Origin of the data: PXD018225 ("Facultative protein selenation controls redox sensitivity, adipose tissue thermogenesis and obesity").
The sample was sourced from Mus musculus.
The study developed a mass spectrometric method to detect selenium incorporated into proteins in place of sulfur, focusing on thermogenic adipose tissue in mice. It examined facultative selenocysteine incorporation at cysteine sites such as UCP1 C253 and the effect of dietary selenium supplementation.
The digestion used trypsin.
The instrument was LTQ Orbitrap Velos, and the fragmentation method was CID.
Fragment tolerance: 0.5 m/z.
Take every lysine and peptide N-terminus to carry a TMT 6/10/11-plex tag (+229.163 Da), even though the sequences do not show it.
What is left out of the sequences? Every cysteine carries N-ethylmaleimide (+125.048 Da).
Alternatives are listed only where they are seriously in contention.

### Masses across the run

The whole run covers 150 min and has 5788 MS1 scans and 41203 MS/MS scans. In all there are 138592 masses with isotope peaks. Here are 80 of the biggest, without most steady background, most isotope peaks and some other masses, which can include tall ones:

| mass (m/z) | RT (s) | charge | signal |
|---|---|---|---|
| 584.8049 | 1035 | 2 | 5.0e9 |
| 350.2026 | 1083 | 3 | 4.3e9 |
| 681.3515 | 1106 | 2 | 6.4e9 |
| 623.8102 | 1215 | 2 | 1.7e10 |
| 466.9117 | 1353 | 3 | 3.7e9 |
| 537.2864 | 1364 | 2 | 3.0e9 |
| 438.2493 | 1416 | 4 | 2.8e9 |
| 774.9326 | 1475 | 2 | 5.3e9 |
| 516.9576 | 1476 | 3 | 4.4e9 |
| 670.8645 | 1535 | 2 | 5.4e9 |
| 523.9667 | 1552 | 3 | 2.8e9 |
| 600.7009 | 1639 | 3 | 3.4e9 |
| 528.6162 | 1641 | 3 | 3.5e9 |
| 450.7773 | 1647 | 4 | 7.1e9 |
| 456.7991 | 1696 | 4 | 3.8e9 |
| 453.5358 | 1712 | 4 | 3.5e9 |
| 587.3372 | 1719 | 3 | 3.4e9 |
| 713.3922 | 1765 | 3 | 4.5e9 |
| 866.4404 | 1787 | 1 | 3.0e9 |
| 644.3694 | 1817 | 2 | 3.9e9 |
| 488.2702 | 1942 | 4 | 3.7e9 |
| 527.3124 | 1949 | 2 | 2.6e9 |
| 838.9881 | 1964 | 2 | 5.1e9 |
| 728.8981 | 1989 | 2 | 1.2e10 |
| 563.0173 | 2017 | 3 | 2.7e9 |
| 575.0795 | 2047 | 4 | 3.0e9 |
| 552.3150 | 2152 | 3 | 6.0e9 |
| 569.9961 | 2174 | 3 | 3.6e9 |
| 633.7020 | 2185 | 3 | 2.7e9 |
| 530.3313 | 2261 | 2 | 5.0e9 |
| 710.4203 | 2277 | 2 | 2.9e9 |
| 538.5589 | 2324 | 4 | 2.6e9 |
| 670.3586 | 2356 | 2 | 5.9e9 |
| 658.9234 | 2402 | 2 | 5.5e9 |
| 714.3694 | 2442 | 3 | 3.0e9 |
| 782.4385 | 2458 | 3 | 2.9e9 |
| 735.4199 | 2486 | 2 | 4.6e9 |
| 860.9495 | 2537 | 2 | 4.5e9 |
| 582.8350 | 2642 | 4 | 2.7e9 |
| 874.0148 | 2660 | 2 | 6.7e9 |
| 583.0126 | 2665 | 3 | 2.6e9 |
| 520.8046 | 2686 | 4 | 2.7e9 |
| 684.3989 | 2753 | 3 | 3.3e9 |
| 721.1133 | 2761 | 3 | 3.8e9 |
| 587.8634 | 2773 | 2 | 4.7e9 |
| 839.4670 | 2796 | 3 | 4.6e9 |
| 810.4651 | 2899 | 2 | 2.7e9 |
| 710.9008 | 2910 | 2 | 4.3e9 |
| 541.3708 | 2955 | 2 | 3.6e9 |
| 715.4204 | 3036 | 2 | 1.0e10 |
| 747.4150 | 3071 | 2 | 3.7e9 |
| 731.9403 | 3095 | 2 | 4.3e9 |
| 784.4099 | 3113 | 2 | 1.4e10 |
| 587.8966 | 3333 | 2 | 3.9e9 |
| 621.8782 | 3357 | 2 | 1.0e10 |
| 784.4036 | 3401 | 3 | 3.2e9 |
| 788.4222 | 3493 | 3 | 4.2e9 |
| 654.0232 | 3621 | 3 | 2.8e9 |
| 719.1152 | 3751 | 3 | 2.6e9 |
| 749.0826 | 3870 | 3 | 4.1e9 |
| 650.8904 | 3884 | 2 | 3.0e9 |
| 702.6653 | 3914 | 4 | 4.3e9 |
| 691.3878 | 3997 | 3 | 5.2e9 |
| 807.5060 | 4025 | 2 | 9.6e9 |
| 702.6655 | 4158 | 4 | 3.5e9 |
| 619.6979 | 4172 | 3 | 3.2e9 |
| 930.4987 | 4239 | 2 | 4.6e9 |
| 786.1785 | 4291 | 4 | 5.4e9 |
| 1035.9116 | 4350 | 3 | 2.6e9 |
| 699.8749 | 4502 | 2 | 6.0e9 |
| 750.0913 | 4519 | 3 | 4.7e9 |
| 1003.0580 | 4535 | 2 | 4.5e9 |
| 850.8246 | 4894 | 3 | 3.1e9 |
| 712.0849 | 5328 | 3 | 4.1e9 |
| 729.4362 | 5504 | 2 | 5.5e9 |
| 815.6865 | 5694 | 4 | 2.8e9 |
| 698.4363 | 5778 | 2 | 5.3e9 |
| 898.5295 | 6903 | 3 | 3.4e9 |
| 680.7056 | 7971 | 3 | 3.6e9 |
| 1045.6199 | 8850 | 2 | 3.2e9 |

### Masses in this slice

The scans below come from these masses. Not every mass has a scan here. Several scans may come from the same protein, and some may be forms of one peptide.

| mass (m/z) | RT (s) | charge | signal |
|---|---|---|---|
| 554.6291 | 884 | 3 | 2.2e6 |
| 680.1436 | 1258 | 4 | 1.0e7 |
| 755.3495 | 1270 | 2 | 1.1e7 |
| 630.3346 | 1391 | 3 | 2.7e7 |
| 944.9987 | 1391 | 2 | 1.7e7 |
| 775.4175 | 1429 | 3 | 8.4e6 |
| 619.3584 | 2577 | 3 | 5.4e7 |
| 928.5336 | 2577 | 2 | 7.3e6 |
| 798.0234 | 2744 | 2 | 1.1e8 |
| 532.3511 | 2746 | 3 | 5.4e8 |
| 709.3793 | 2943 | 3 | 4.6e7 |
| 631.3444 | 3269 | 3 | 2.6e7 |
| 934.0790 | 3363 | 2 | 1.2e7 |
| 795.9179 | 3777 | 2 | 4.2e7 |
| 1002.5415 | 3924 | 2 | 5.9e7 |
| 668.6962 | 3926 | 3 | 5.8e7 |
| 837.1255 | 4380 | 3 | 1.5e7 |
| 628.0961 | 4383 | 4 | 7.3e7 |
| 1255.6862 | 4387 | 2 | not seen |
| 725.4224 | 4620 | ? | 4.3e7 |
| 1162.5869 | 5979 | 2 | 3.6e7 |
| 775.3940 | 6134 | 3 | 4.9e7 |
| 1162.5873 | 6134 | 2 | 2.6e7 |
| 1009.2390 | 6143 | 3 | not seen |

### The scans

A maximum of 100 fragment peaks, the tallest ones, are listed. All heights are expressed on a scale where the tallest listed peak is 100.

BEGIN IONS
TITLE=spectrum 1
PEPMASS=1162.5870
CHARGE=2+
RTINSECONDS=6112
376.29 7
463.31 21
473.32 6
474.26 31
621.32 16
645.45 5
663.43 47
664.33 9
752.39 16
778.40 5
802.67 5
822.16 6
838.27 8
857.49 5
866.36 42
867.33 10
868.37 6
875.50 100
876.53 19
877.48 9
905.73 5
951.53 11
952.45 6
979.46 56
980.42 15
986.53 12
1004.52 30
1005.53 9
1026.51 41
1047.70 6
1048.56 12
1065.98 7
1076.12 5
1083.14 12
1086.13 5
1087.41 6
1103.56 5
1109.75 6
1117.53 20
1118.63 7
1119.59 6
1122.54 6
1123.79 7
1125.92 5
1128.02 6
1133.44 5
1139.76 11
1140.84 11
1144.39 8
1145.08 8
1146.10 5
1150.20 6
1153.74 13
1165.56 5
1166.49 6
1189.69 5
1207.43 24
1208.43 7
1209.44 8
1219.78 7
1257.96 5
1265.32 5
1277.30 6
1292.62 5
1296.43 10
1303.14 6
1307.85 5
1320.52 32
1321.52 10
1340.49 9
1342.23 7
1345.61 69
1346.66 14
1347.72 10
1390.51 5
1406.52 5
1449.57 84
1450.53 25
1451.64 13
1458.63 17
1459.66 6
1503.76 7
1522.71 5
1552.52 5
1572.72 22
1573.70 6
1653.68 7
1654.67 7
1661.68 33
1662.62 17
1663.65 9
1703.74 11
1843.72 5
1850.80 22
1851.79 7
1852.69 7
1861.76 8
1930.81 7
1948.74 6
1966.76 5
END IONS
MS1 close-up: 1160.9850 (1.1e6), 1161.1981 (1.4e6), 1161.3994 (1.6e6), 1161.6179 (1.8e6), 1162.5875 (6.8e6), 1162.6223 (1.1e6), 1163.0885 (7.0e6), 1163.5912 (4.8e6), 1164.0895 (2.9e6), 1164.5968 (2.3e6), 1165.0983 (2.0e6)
Top hit: EDFMNICIEPDTVSK (confidence 99%)
Annotated peaks: 376.29 -> y1 | 463.31 -> y2 | 474.26 -> b2 | 621.32 -> b3 | 645.45 -> y4-H2O | 663.43 -> y4 | 664.33 -> y4+i | 752.39 -> b4 | 778.40 -> y5 | 838.27 -> a5 | 857.49 -> y6-H2O | 866.36 -> b5 | 867.33 -> b5+i | 875.50 -> y6 | 876.53 -> y6+i | 951.53 -> a6 | 979.46 -> b6 | 980.42 -> b6+i | 986.53 -> y7-H2O | 1004.52 -> y7 | 1005.53 -> y7+i | 1117.53 -> y8 | 1118.63 -> y8+i | 1153.74 -> p-H2O²⁺ | 1207.43 -> b7 | 1208.43 -> b7+i | 1292.62 -> a8 | 1320.52 -> b8 | 1321.52 -> b8+i | 1345.61 -> y9 | 1346.66 -> y9+i | 1449.57 -> b9 | 1450.53 -> b9+i | 1458.63 -> y10 | 1459.66 -> y10+i | 1572.72 -> y11 | 1573.70 -> y11+i | 1661.68 -> b11 | 1662.62 -> b11+i | 1703.74 -> y12 | 1843.72 -> b13-H2O | 1850.80 -> y13 | 1851.79 -> y13+i | 1861.76 -> b13 | 1930.81 -> b14-H2O

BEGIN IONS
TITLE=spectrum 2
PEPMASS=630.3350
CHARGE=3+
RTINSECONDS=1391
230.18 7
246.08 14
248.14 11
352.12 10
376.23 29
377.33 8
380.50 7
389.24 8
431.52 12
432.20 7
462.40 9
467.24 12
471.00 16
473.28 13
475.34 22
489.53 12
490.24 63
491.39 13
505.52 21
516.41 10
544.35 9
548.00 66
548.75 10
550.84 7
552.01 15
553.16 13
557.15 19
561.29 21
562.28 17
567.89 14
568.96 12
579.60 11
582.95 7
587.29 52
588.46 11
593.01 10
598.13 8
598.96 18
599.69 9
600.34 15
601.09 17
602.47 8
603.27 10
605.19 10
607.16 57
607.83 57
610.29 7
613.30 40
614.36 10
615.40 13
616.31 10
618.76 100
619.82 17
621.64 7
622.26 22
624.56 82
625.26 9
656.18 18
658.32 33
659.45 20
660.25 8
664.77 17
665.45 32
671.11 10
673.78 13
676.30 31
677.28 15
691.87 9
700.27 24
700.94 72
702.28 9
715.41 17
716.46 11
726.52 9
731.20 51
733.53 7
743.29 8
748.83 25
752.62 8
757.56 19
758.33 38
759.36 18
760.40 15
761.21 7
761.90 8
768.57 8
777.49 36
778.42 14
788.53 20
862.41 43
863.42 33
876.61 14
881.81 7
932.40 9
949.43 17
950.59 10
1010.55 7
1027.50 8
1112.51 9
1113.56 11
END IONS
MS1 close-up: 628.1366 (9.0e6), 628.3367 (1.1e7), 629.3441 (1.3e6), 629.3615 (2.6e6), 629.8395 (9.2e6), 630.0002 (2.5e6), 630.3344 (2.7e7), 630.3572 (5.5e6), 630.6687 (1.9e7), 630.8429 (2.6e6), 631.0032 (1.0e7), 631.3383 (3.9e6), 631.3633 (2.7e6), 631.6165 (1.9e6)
Top hit: TGQAAGFSYTDANK (confidence 99%)
Annotated peaks: 376.23 -> y1 | 377.33 -> y1+i | 389.24 -> y5²⁺ | 432.20 -> b7²⁺ | 473.28 -> y2-NH3 | 475.34 -> b8²⁺ | 490.24 -> y2 | 491.39 -> y2+i | 548.00 -> b9-H2O²⁺ | 561.29 -> y3 | 587.29 -> b4 | 588.46 -> b4+i | 607.16 -> b10²⁺ | 624.56 -> p-H2O³⁺ | 658.32 -> b5 | 664.77 -> b11²⁺ | 676.30 -> y4 | 677.28 -> y4+i | 700.27 -> b12²⁺ | 715.41 -> b6 | 716.46 -> b6+i | 757.56 -> b13²⁺ | 777.49 -> y5 | 778.42 -> y5+i | 862.41 -> b7 | 949.43 -> b8 | 950.59 -> b8+i | 1010.55 -> y7-NH3 | 1027.50 -> y7 | 1112.51 -> b9

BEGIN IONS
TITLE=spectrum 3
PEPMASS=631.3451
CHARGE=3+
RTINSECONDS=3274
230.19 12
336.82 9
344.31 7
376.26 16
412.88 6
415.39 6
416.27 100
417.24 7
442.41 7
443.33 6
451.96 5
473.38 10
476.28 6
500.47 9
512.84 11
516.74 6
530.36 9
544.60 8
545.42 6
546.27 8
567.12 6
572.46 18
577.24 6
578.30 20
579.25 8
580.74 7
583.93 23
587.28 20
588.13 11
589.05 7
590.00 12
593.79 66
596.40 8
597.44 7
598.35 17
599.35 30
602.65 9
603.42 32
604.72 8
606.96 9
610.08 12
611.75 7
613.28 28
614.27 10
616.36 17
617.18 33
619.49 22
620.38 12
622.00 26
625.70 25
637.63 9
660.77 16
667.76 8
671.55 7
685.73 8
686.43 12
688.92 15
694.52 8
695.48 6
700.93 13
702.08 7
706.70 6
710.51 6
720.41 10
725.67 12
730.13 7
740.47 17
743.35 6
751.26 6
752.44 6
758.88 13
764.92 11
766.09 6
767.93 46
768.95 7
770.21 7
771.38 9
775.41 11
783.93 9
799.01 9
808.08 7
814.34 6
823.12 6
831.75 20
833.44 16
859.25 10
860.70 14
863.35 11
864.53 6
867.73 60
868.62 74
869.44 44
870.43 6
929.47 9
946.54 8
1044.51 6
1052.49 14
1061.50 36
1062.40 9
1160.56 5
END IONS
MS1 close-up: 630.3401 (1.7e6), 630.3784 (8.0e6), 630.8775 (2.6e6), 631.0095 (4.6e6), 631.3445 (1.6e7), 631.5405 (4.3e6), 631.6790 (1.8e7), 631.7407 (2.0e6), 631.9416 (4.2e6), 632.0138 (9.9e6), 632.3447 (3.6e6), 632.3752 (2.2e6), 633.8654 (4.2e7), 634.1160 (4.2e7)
Top hit: NVENFLDACRK (confidence 99%)
Annotated peaks: 344.31 -> b1 | 376.26 -> y1 | 415.39 -> a2 | 416.27 -> y4²⁺ | 530.36 -> y6²⁺ | 572.46 -> b3 | 625.70 -> p-H2O³⁺ | 660.77 -> y8²⁺ | 686.43 -> b4 | 725.67 -> y9²⁺ | 758.88 -> b10²⁺ | 833.44 -> b5 | 946.54 -> y5 or b6 | 1061.50 -> b7 | 1062.40 -> b7+i

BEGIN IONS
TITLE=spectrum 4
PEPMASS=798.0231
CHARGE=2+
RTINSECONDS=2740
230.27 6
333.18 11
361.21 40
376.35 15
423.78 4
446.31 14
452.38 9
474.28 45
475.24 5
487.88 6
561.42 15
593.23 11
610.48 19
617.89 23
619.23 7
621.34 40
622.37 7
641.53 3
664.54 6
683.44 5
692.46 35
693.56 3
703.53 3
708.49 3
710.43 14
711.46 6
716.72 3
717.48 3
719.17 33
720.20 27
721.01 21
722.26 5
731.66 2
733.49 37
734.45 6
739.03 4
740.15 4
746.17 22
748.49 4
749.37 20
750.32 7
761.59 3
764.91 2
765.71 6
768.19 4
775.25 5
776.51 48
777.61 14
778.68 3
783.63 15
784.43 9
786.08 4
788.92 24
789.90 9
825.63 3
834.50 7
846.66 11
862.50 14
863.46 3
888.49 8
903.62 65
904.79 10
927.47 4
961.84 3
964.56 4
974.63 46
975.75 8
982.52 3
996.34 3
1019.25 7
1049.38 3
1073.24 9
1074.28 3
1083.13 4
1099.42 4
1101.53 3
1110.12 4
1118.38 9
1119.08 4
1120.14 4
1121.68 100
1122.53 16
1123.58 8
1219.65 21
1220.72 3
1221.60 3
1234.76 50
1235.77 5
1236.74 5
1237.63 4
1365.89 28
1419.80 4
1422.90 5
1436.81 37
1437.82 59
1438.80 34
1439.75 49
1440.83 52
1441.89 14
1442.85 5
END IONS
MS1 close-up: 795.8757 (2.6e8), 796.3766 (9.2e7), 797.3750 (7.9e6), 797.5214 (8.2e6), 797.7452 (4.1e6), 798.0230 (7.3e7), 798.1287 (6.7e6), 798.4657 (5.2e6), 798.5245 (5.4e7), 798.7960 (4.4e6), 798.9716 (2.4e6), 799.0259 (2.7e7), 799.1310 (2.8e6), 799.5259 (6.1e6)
Top hit: MIFAGIKK (confidence 99%)
Annotated peaks: 333.18 -> a1 | 361.21 -> b1 | 376.35 -> y1 | 446.31 -> a2 | 452.38 -> y4²⁺ | 474.28 -> b2 | 475.24 -> b2+i | 487.88 -> y5²⁺ | 561.42 -> y6²⁺ | 593.23 -> a3 | 610.48 -> b7²⁺ | 617.89 -> y7²⁺ | 621.34 -> b3 | 622.37 -> b3+i | 692.46 -> b4 | 693.56 -> b4+i | 733.49 -> y2 | 734.45 -> y2+i | 749.37 -> b5 | 750.32 -> b5+i | 788.92 -> p-H2O²⁺ | 834.50 -> a6 | 846.66 -> y3 | 862.50 -> b6 | 863.46 -> b6+i | 903.62 -> y4 | 904.79 -> y4+i | 974.63 -> y5 | 975.75 -> y5+i | 1121.68 -> y6 | 1122.53 -> y6+i | 1219.65 -> b7 | 1220.72 -> b7+i | 1234.76 -> y7 | 1235.77 -> y7+i

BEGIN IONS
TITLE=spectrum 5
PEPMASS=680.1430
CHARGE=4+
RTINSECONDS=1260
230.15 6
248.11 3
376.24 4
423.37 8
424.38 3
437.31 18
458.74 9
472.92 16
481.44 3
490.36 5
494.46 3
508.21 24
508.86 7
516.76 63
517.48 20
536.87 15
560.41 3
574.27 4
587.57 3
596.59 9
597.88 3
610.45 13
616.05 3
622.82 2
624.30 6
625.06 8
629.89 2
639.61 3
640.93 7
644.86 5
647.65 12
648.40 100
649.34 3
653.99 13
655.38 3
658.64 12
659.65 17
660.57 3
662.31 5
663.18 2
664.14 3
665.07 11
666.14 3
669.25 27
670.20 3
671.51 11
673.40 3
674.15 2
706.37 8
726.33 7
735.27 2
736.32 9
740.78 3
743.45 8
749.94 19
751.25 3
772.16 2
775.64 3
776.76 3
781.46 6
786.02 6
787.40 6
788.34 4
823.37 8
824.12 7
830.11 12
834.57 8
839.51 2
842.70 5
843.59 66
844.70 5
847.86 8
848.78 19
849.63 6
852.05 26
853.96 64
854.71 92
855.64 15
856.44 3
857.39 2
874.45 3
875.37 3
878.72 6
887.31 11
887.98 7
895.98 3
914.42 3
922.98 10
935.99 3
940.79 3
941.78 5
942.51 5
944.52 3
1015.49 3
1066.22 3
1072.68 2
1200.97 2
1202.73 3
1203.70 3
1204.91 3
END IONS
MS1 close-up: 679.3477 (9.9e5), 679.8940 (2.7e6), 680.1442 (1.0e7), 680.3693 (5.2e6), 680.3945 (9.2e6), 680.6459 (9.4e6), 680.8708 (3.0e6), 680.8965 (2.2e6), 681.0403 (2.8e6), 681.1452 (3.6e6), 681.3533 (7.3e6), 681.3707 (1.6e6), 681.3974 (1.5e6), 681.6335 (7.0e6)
Top hit: KTGQAAGFSYTDANKNK (confidence 99%)
Annotated peaks: 376.24 -> y1 | 437.31 -> b4²⁺ | 472.92 -> b5²⁺ | 490.36 -> y2 | 516.76 -> y5²⁺ | 536.87 -> b7²⁺ | 587.57 -> b1 | 610.45 -> b8²⁺ | 653.99 -> b9²⁺ | 658.64 -> y14³⁺ | 671.51 -> b2-NH3 or y15-H2O³⁺ | 749.94 -> y9²⁺ | 834.57 -> b12-H2O²⁺ | 843.59 -> b12²⁺ | 852.05 -> y11²⁺ | 887.31 -> y12²⁺ | 922.98 -> y13²⁺ | 1072.68 -> b7

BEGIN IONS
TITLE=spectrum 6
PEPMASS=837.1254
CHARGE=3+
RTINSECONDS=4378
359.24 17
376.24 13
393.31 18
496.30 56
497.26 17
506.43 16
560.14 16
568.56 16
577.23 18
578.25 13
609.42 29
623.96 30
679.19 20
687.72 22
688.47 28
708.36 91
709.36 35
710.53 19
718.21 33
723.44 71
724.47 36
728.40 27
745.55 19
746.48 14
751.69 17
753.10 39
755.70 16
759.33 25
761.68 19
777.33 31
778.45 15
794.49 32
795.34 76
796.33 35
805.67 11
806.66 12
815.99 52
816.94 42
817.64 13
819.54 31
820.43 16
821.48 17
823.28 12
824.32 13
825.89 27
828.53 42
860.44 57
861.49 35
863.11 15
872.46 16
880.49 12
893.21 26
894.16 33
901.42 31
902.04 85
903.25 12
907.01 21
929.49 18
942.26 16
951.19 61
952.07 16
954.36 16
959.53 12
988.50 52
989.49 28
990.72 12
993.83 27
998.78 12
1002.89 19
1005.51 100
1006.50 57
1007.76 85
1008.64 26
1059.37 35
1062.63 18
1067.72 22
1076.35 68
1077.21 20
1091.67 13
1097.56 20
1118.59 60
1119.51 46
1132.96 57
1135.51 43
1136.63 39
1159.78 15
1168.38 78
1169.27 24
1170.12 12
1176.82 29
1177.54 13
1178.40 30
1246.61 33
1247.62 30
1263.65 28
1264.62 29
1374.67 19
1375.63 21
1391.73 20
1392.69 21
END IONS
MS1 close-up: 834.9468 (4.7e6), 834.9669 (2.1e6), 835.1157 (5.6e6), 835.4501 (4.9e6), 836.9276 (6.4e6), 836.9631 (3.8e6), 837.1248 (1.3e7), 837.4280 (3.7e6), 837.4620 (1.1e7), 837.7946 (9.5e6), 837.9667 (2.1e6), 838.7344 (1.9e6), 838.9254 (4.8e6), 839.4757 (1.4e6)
Top hit: YISDSPILQQFQHNIHLAR (confidence 99%)
Annotated peaks: 359.24 -> y3 | 393.31 -> b1 | 496.30 -> y4 | 497.26 -> y4+i | 506.43 -> b2 | 568.56 -> y9²⁺ | 609.42 -> y5 | 623.96 -> b9²⁺ | 708.36 -> b4 | 709.36 -> b4+i | 723.44 -> y6 | 724.47 -> y6+i | 753.10 -> y12²⁺ | 777.33 -> b5-H2O | 778.45 -> b5-H2O+i | 795.34 -> b5 | 796.33 -> b5+i | 825.89 -> b12²⁺ | 860.44 -> y7 | 861.49 -> y7+i | 894.16 -> b13²⁺ | 901.42 -> y15²⁺ | 951.19 -> b14²⁺ | 988.50 -> y8 | 989.49 -> y8+i | 1005.51 -> b7 | 1006.50 -> b7+i | 1007.76 -> b15²⁺ | 1059.37 -> y18²⁺ | 1076.35 -> b16²⁺ | 1118.59 -> b8 | 1119.51 -> b8+i | 1132.96 -> b17²⁺ | 1135.51 -> y9 | 1136.63 -> y9+i | 1168.38 -> b18²⁺ | 1246.61 -> b9 | 1247.62 -> b9+i | 1263.65 -> y10 | 1374.67 -> b10 | 1391.73 -> y11 | 1392.69 -> y11+i

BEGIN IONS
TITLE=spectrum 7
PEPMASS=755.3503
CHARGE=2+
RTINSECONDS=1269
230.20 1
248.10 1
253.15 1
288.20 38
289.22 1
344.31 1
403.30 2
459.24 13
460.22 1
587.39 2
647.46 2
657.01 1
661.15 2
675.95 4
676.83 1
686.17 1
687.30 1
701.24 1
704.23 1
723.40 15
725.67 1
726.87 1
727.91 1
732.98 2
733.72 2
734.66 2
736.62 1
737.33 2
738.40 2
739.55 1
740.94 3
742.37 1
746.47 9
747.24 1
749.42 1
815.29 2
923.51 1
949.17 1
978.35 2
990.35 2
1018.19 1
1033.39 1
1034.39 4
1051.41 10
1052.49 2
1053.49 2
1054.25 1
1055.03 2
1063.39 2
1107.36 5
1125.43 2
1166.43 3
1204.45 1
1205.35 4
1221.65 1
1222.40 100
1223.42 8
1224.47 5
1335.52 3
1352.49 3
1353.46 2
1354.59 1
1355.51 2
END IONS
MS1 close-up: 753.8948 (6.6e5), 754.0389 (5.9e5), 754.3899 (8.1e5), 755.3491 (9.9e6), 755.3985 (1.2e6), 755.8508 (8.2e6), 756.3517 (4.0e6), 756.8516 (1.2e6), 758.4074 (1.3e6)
Top hit: NDQCYEDIR (confidence 99%)
Annotated peaks: 288.20 -> y2 | 459.24 -> b2 | 460.22 -> b2+i | 746.47 -> p-H2O²⁺ | 815.29 -> b4 | 1034.39 -> y7-NH3 | 1051.41 -> y7 | 1052.49 -> y7+i | 1107.36 -> b6 | 1166.43 -> y8 | 1205.35 -> b7-NH3 | 1222.40 -> b7 | 1223.42 -> b7+i | 1335.52 -> b8

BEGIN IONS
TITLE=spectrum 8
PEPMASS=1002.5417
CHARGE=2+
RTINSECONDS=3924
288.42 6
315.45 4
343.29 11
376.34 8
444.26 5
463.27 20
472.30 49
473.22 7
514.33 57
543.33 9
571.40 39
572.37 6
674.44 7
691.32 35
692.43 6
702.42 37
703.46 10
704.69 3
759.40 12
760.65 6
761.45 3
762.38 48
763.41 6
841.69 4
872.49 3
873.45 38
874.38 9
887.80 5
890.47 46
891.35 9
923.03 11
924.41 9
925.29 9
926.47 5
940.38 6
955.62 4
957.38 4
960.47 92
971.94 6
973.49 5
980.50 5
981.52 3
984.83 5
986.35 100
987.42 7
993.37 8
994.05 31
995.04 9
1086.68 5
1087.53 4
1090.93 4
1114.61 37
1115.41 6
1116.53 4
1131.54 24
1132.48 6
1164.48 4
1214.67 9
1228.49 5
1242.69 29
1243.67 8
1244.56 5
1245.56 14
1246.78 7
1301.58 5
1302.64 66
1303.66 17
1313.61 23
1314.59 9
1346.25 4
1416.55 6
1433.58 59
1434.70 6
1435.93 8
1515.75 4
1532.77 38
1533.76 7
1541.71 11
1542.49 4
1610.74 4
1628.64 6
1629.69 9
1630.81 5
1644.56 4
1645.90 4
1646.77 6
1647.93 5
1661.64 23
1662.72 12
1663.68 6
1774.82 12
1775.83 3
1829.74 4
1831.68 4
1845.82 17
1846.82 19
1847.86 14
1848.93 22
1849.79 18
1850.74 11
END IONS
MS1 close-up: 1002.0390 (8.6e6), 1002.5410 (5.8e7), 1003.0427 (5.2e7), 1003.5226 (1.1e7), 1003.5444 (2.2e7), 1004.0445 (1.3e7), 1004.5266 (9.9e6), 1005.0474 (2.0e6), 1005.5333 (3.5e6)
Top hit: LEVMGNQLQACSK (confidence 99%)
Annotated peaks: 343.29 -> b1 | 376.34 -> y1 | 444.26 -> a2 | 463.27 -> y2 | 472.30 -> b2 | 473.22 -> b2+i | 543.33 -> a3 | 571.40 -> b3 | 572.37 -> b3+i | 674.44 -> a4 | 691.32 -> y3 | 692.43 -> y3+i | 702.42 -> b4 | 703.46 -> b4+i | 759.40 -> b5 | 762.38 -> y4 | 763.41 -> y4+i | 872.49 -> y5-H2O | 873.45 -> b6 | 874.38 -> b6+i | 890.47 -> y5 | 891.35 -> y5+i | 973.49 -> a7 | 1086.68 -> a8 | 1114.61 -> b8 | 1131.54 -> y7 | 1132.48 -> y7+i | 1214.67 -> a9 | 1242.69 -> b9 | 1243.67 -> b9+i | 1245.56 -> y8 | 1302.64 -> y9 | 1303.66 -> y9+i | 1313.61 -> b10 | 1314.59 -> b10+i | 1433.58 -> y10 | 1434.70 -> y10+i | 1515.75 -> y11-NH3 | 1532.77 -> y11 | 1533.76 -> y11+i | 1541.71 -> b11 | 1610.74 -> b12-H2O | 1628.64 -> b12

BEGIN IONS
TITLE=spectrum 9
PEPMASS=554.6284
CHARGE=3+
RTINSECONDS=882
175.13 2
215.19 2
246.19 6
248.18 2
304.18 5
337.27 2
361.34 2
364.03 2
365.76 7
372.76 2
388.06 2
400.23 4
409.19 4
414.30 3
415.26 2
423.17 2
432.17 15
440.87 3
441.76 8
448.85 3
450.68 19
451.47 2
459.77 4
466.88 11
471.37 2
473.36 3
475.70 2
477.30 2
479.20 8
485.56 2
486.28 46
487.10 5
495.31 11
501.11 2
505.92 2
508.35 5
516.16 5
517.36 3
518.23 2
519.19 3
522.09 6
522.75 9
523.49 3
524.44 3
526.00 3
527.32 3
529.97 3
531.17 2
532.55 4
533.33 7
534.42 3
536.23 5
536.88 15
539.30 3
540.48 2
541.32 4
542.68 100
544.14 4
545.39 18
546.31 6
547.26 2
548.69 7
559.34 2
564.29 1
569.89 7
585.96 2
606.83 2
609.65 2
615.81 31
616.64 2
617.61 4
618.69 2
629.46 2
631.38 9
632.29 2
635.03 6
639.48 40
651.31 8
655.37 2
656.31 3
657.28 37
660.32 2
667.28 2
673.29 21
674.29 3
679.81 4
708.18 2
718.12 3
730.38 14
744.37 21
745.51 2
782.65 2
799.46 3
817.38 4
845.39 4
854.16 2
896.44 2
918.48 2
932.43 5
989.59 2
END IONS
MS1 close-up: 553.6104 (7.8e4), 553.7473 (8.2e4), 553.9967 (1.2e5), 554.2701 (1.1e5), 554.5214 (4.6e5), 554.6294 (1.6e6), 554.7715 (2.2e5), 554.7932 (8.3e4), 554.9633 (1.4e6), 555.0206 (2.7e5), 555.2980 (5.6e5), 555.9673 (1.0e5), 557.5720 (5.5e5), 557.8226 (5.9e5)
Top hit: GQSEVSTAQLQER (confidence 99%)
Annotated peaks: 304.18 -> y2 | 423.17 -> y7²⁺ | 432.17 -> y3 | 450.68 -> b7-H2O²⁺ | 459.77 -> b7²⁺ | 466.88 -> y8²⁺ | 486.28 -> b8-H2O²⁺ | 495.31 -> b8²⁺ | 527.32 -> y4-H2O | 545.39 -> y4 | 546.31 -> y4+i | 615.81 -> b10²⁺ | 631.38 -> b4 | 632.29 -> b4+i | 655.37 -> y5-H2O | 656.31 -> y5-NH3 | 673.29 -> y5 | 674.29 -> y5+i | 730.38 -> b5 | 744.37 -> y6 | 745.51 -> y6+i | 817.38 -> b6 | 845.39 -> y7 | 918.48 -> b7 | 932.43 -> y8 | 989.59 -> b8

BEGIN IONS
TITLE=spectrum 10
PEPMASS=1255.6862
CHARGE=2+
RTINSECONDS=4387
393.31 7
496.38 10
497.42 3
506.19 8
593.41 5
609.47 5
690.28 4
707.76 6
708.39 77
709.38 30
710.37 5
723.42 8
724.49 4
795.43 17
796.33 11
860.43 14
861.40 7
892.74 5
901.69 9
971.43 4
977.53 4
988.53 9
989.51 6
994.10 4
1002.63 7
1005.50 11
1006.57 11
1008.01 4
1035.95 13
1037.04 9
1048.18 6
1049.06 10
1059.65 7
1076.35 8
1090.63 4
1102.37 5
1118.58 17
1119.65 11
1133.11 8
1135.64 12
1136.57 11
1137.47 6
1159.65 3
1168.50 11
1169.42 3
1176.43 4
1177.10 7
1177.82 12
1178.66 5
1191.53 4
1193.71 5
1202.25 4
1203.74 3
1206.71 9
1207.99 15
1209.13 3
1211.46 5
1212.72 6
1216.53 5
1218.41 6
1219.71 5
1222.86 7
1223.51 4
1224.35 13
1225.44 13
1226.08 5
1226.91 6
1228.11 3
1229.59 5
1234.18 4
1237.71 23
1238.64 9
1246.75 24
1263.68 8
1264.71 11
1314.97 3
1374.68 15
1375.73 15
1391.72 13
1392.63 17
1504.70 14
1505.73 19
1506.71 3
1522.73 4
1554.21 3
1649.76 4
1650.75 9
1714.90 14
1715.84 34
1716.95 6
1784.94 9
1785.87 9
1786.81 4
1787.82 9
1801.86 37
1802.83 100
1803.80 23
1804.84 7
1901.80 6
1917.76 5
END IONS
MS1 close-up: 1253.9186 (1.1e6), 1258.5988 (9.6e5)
Top hit: YISDSPILQQFQHN[Deamidated]IHLAR (confidence 40%) or YISDSPILQQFQ[Deamidated]HNIHLAR (confidence 30%) or YISDSPILQQ[Deamidated]FQHNIHLAR (confidence 15%)
Annotated peaks (first sequence): 393.31 -> b1 | 496.38 -> y4 | 497.42 -> y4+i | 506.19 -> b2 | 593.41 -> b3 | 609.47 -> y5 | 690.28 -> b4-H2O | 708.39 -> b4 | 709.38 -> b4+i | 795.43 -> b5 | 796.33 -> b5+i | 861.40 -> y7 | 971.43 -> y8-H2O | 977.53 -> a7 | 989.51 -> y8 | 1005.50 -> b7 | 1059.65 -> y18²⁺ | 1090.63 -> a8 | 1118.58 -> b8 | 1119.65 -> b8+i | 1133.11 -> b17²⁺ | 1136.57 -> y9 | 1137.47 -> y9+i | 1229.59 -> b9-NH3 | 1264.71 -> y10 | 1374.68 -> b10 | 1375.73 -> b10+i | 1392.63 -> y11 | 1504.70 -> b11-NH3 | 1505.73 -> y12 | 1506.71 -> y12+i | 1649.76 -> b12 | 1715.84 -> y14 | 1716.95 -> y14+i | 1784.94 -> y15-H2O | 1802.83 -> y15 | 1803.80 -> y15+i | 1901.80 -> b14

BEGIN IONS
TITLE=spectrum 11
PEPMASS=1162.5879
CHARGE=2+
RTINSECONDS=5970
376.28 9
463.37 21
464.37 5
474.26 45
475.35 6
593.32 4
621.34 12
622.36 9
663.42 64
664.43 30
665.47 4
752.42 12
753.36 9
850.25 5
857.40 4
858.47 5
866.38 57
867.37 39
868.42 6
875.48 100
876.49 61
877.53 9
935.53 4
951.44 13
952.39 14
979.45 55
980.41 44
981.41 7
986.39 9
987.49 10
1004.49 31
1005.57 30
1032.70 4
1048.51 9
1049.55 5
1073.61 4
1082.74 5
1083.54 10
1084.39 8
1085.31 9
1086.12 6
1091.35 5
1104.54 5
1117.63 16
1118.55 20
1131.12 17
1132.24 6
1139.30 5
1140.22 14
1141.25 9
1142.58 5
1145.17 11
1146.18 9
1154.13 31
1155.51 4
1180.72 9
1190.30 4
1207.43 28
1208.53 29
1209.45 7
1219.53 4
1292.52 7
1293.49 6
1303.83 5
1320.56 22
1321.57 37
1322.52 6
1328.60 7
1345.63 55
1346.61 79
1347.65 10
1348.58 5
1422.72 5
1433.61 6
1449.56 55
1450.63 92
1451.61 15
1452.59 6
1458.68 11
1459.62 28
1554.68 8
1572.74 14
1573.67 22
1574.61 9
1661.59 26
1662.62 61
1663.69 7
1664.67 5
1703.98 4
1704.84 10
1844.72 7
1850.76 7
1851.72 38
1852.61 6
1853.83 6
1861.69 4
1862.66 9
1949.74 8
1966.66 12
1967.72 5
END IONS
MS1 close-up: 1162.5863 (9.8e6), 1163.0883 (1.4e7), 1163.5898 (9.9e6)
Same precursor as scan 1, but 2 min earlier. Shared peaks include scan 1's y4, y6, y7, y8, y9, y10, y11 and y13.
Top hit: EDFMNICIEPDTVSK (confidence 99%)
Annotated peaks: 376.28 -> y1 | 463.37 -> y2 | 464.37 -> y2+i | 474.26 -> b2 | 475.35 -> b2+i | 593.32 -> a3 | 621.34 -> b3 | 663.42 -> y4 | 664.43 -> y4+i | 752.42 -> b4 | 857.40 -> y6-H2O | 858.47 -> y6-NH3 | 866.38 -> b5 | 867.37 -> b5+i | 875.48 -> y6 | 876.49 -> y6+i | 951.44 -> a6 | 979.45 -> b6 | 987.49 -> y7-NH3 | 1004.49 -> y7 | 1117.63 -> y8 | 1207.43 -> b7 | 1292.52 -> a8 | 1320.56 -> b8 | 1328.60 -> y9-NH3 | 1345.63 -> y9 | 1449.56 -> b9 | 1458.68 -> y10 | 1554.68 -> y11-H2O | 1572.74 -> y11 | 1661.59 -> b11 | 1844.72 -> b13-NH3 | 1850.76 -> y13 | 1861.69 -> b13

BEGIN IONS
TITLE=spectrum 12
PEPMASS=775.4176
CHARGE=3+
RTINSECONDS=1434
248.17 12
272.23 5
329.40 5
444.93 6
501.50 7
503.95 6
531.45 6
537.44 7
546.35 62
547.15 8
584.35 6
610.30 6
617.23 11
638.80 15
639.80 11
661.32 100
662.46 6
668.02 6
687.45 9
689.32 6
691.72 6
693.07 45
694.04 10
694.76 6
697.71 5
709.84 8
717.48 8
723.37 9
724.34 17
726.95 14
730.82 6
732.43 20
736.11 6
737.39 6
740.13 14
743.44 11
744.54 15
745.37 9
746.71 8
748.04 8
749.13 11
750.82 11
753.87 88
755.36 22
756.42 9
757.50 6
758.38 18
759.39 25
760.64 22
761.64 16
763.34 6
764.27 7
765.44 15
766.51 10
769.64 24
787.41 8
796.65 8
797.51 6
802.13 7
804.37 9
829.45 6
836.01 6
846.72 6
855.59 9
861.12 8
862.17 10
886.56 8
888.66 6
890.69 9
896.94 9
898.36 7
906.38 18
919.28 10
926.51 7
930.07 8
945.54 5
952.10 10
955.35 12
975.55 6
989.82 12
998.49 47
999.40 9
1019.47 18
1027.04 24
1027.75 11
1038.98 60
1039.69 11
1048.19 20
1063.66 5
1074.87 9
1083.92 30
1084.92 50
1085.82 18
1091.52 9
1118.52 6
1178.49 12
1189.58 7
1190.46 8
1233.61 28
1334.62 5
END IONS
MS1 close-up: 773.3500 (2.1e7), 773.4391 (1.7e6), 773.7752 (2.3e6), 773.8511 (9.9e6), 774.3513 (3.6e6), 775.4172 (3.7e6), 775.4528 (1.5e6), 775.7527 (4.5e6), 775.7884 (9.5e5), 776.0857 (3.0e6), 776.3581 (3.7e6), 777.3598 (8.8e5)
Top hit: VSQSTSSLVDTSVSTTSRPR (confidence 99%)
Annotated peaks: 272.23 -> y2 | 546.35 -> y10²⁺ | 617.23 -> b10²⁺ | 668.02 -> b11²⁺ | 709.84 -> y13²⁺ | 717.48 -> y6 | 732.43 -> b5 | 753.87 -> y14²⁺ | 769.64 -> p-H2O³⁺ | 787.41 -> y7-NH3 | 804.37 -> y7 | 906.38 -> b7 | 955.35 -> y18²⁺ | 998.49 -> y19²⁺ | 1019.47 -> b8 | 1027.04 -> b18²⁺ | 1091.52 -> y10 | 1118.52 -> b9 | 1189.58 -> y11-NH3 | 1233.61 -> b10 | 1334.62 -> b11

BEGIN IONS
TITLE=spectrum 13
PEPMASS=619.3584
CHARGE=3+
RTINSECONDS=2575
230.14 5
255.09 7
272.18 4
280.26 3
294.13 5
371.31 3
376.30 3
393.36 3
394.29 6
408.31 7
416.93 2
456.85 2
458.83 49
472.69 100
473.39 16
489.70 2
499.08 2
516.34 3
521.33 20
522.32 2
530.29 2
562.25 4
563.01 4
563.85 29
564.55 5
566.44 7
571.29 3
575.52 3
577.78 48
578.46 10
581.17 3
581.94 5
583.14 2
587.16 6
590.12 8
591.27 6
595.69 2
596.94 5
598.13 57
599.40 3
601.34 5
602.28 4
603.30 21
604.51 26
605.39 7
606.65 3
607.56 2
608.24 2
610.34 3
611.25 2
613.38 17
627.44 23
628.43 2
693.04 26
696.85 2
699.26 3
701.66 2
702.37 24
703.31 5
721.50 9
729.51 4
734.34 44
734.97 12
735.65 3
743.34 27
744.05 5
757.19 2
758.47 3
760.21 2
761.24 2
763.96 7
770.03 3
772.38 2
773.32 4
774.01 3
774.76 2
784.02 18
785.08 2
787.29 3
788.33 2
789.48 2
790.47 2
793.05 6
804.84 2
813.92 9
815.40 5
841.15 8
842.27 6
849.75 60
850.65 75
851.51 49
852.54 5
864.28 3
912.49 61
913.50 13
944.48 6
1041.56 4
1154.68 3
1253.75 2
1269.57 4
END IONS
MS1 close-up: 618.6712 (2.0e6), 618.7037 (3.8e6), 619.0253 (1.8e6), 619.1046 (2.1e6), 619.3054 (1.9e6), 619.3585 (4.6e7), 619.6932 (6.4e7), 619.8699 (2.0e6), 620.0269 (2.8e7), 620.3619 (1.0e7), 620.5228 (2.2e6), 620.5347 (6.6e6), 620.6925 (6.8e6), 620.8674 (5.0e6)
Top hit: KCEPIVMTVPR (confidence 99%)
Annotated peaks: 272.18 -> y2 | 371.31 -> y3 | 456.85 -> y8²⁺ | 472.69 -> b3²⁺ | 521.33 -> y9²⁺ or b4²⁺ | 577.78 -> b5²⁺ | 603.30 -> y5 | 613.38 -> p-H2O³⁺ | 627.44 -> b6²⁺ | 693.04 -> b7²⁺ | 702.37 -> y6 | 703.31 -> y6+i | 734.34 -> b8-H2O²⁺ | 743.34 -> b8²⁺ | 784.02 -> b9-H2O²⁺ | 793.05 -> b9²⁺ | 912.49 -> y8 | 913.50 -> y8+i | 944.48 -> b3 | 1154.68 -> b5 | 1253.75 -> b6 | 1269.57 -> y10

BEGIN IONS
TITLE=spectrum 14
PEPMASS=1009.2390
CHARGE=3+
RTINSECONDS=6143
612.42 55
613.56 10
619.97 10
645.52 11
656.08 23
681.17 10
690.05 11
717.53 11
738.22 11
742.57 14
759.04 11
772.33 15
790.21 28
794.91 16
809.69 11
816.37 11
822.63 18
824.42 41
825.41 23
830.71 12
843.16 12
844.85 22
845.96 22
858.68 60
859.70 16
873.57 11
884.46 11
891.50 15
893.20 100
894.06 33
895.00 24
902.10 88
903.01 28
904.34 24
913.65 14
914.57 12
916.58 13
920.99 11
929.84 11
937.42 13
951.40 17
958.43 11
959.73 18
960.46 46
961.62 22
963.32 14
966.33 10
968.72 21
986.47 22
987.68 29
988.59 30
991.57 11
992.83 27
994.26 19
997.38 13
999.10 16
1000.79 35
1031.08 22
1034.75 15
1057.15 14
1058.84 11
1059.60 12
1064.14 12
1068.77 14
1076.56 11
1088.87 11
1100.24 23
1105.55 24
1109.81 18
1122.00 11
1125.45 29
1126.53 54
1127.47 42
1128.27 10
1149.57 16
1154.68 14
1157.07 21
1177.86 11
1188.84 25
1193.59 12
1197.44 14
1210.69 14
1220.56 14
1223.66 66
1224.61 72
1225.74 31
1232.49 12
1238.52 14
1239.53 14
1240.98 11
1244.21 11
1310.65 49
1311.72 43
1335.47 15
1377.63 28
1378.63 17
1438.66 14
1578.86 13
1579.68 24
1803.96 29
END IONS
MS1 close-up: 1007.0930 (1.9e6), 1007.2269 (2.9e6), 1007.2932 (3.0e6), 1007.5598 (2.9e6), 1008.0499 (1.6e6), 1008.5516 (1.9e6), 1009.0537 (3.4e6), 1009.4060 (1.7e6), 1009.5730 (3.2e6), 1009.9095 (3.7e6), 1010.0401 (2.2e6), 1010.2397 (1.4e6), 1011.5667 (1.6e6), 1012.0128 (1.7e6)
Top hit: HLQVITLDNNPLQSPPAQICIK (confidence 99%)
Annotated peaks: 612.42 -> y8²⁺ | 717.53 -> y3 | 858.68 -> b13²⁺ | 893.20 -> b14-H2O²⁺ | 902.10 -> b14²⁺ | 958.43 -> y5 | 999.10 -> b16²⁺ | 1034.75 -> b17²⁺ or b7 | 1126.53 -> y7 | 1127.47 -> y7+i | 1149.57 -> b8 | 1223.66 -> y8 | 1310.65 -> y9 | 1311.72 -> y9+i | 1377.63 -> b10 | 1378.63 -> b10+i | 1438.66 -> y10

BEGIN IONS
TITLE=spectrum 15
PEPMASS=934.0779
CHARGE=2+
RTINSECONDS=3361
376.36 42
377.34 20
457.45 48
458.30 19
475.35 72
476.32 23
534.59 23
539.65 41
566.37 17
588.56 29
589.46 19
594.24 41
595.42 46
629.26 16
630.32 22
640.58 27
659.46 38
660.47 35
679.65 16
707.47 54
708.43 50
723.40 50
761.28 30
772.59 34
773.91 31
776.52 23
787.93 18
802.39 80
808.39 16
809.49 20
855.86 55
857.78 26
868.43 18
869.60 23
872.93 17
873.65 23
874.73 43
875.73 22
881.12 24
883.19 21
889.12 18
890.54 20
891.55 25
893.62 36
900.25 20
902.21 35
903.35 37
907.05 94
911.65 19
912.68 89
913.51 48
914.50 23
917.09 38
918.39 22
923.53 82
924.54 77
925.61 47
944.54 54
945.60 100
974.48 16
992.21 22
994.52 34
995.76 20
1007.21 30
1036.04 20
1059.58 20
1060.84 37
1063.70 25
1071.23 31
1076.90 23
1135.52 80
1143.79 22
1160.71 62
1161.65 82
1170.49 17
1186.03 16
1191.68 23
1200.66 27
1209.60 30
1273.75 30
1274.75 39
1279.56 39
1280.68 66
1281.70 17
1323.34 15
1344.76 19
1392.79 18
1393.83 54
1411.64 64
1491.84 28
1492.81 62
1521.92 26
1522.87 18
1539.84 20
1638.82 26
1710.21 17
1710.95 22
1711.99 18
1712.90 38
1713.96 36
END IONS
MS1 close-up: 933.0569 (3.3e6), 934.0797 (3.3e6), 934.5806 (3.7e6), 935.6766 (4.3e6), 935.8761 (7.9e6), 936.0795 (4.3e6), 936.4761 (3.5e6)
Top hit: VQHITDATLAIVK (confidence 99%)
Annotated peaks: 376.36 -> y1 | 457.45 -> b2 | 475.35 -> y2 | 476.32 -> y2+i | 566.37 -> a3 | 588.56 -> y3 | 594.24 -> b3 | 659.46 -> y4 | 707.47 -> b4 | 772.59 -> y5 | 808.39 -> b5 | 873.65 -> y6 | 923.53 -> b6 | 944.54 -> y7 | 994.52 -> b7 | 1059.58 -> y8 | 1160.71 -> y9 | 1191.68 -> b9-NH3 | 1273.75 -> y10 | 1392.79 -> b11 | 1491.84 -> b12 | 1521.92 -> y12-NH3 | 1522.87 -> y12-NH3+i

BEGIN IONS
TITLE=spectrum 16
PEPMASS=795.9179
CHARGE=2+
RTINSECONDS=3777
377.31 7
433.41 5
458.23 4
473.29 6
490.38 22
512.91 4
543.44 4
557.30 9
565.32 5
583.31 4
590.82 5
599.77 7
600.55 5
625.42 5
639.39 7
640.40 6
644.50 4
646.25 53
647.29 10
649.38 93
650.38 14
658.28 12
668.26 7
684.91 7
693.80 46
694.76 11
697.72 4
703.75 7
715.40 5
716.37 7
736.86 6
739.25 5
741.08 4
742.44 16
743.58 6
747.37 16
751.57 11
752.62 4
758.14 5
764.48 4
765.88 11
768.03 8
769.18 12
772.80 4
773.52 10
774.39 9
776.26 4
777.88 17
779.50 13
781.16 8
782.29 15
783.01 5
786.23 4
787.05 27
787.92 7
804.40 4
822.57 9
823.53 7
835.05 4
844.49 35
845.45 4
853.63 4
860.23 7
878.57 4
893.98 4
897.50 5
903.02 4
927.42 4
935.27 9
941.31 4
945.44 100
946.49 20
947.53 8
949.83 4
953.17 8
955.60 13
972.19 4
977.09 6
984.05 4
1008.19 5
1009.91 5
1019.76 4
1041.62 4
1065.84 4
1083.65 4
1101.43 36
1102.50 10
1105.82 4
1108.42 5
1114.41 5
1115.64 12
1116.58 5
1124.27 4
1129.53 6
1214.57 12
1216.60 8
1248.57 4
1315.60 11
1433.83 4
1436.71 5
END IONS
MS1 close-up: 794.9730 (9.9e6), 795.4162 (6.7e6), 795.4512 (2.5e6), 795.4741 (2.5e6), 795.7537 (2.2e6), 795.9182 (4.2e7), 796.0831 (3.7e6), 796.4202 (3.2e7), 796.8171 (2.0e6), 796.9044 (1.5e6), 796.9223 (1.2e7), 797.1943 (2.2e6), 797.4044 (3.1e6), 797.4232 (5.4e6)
Top hit: FLPQETPSSVADA (confidence 99%)
Annotated peaks: 377.31 -> b1 | 490.38 -> b2 | 646.25 -> y7 | 647.29 -> y7+i | 715.40 -> b4 | 747.37 -> y8 | 787.05 -> p-H2O²⁺ | 844.49 -> b5 | 845.45 -> b5+i | 927.42 -> b6-H2O | 945.44 -> b6 | 946.49 -> b6+i | 1101.43 -> y11 | 1102.50 -> y11+i | 1129.53 -> b8 | 1214.57 -> y12 | 1216.60 -> b9 | 1315.60 -> b10

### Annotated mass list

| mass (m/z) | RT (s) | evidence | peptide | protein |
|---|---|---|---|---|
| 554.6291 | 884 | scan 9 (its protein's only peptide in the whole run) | GQSEVSTAQLQER | Gas6 (rests on one peptide) |
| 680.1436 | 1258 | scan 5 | KTGQAAGFSYTDANKNK | Cycs |
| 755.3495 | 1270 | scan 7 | NDQCYEDIR | Coro1b |
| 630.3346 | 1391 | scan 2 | TGQAAGFSYTDANK | Cycs |
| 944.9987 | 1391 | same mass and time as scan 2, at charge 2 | TGQAAGFSYTDANK | Cycs |
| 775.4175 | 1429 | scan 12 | VSQSTSSLVDTSVSTTSRPR | Pnpla6 |
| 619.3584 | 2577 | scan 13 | KCEPIVMTVPR | Coro1b |
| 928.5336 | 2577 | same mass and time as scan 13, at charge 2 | KCEPIVMTVPR | Coro1b |
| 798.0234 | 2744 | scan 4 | MIFAGIKK | Cycs (or a close relative) |
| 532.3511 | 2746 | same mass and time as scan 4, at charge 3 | MIFAGIKK | Cycs (or a close relative) |
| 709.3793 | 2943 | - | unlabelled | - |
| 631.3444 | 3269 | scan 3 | NVENFLDACRK | Lrch3 |
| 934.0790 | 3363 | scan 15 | VQHITDATLAIVK | Agk |
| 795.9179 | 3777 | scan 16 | FLPQETPSSVADA | Pnpla6 |
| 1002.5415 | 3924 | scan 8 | LEVMGNQLQACSK | Slmap |
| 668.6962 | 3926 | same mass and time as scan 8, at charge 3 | LEVMGNQLQACSK | Slmap |
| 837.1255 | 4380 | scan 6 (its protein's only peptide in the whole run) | YISDSPILQQFQHNIHLAR | Nmnat3 (rests on one peptide) |
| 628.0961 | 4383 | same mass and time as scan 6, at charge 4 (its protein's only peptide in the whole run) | YISDSPILQQFQHNIHLAR | Nmnat3 (rests on one peptide) |
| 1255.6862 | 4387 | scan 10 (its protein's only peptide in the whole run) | YISDSPILQQFQHN[Deamidated]IHLAR (uncertain) | Nmnat3 (rests on one peptide) |
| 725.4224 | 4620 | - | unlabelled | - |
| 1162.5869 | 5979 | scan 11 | EDFMNICIEPDTVSK | Agk |
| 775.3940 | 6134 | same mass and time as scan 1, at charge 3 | EDFMNICIEPDTVSK | Agk |
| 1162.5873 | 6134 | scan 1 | EDFMNICIEPDTVSK | Agk |
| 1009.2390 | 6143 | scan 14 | HLQVITLDNNPLQSPPAQICIK | Lrch3 |

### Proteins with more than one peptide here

- Scans 1, 11 and 15: 2 peptides of Acylglycerol kinase, mitochondrial (Agk, Q9ESW4). These scans cover residues 172-184 and 327-341 of its 421 residues.
- Scans 2, 4 and 5: 3 peptides of Cytochrome c, somatic (Cycs, P62897). These scans cover residues 40-56 and 81-88 of its 105 residues. 1 of the peptides could also come from a close relative.
- Scans 3 and 14: 2 peptides of DISP complex protein LRCH3 (Lrch3, Q8BVU0). These scans cover residues 242-263 and 714-724 of its 778 residues.
- Scans 7 and 13: 2 peptides of Coronin-1B (Coro1b, Q9WUM3). These scans cover residues 22-30 and 344-354 of its 484 residues.
- Scans 12 and 16: 2 peptides of Patatin-like phospholipase domain-containing protein 6 (Pnpla6, Q3TRM4). These scans cover residues 99-118 and 1343-1355 of its 1355 residues.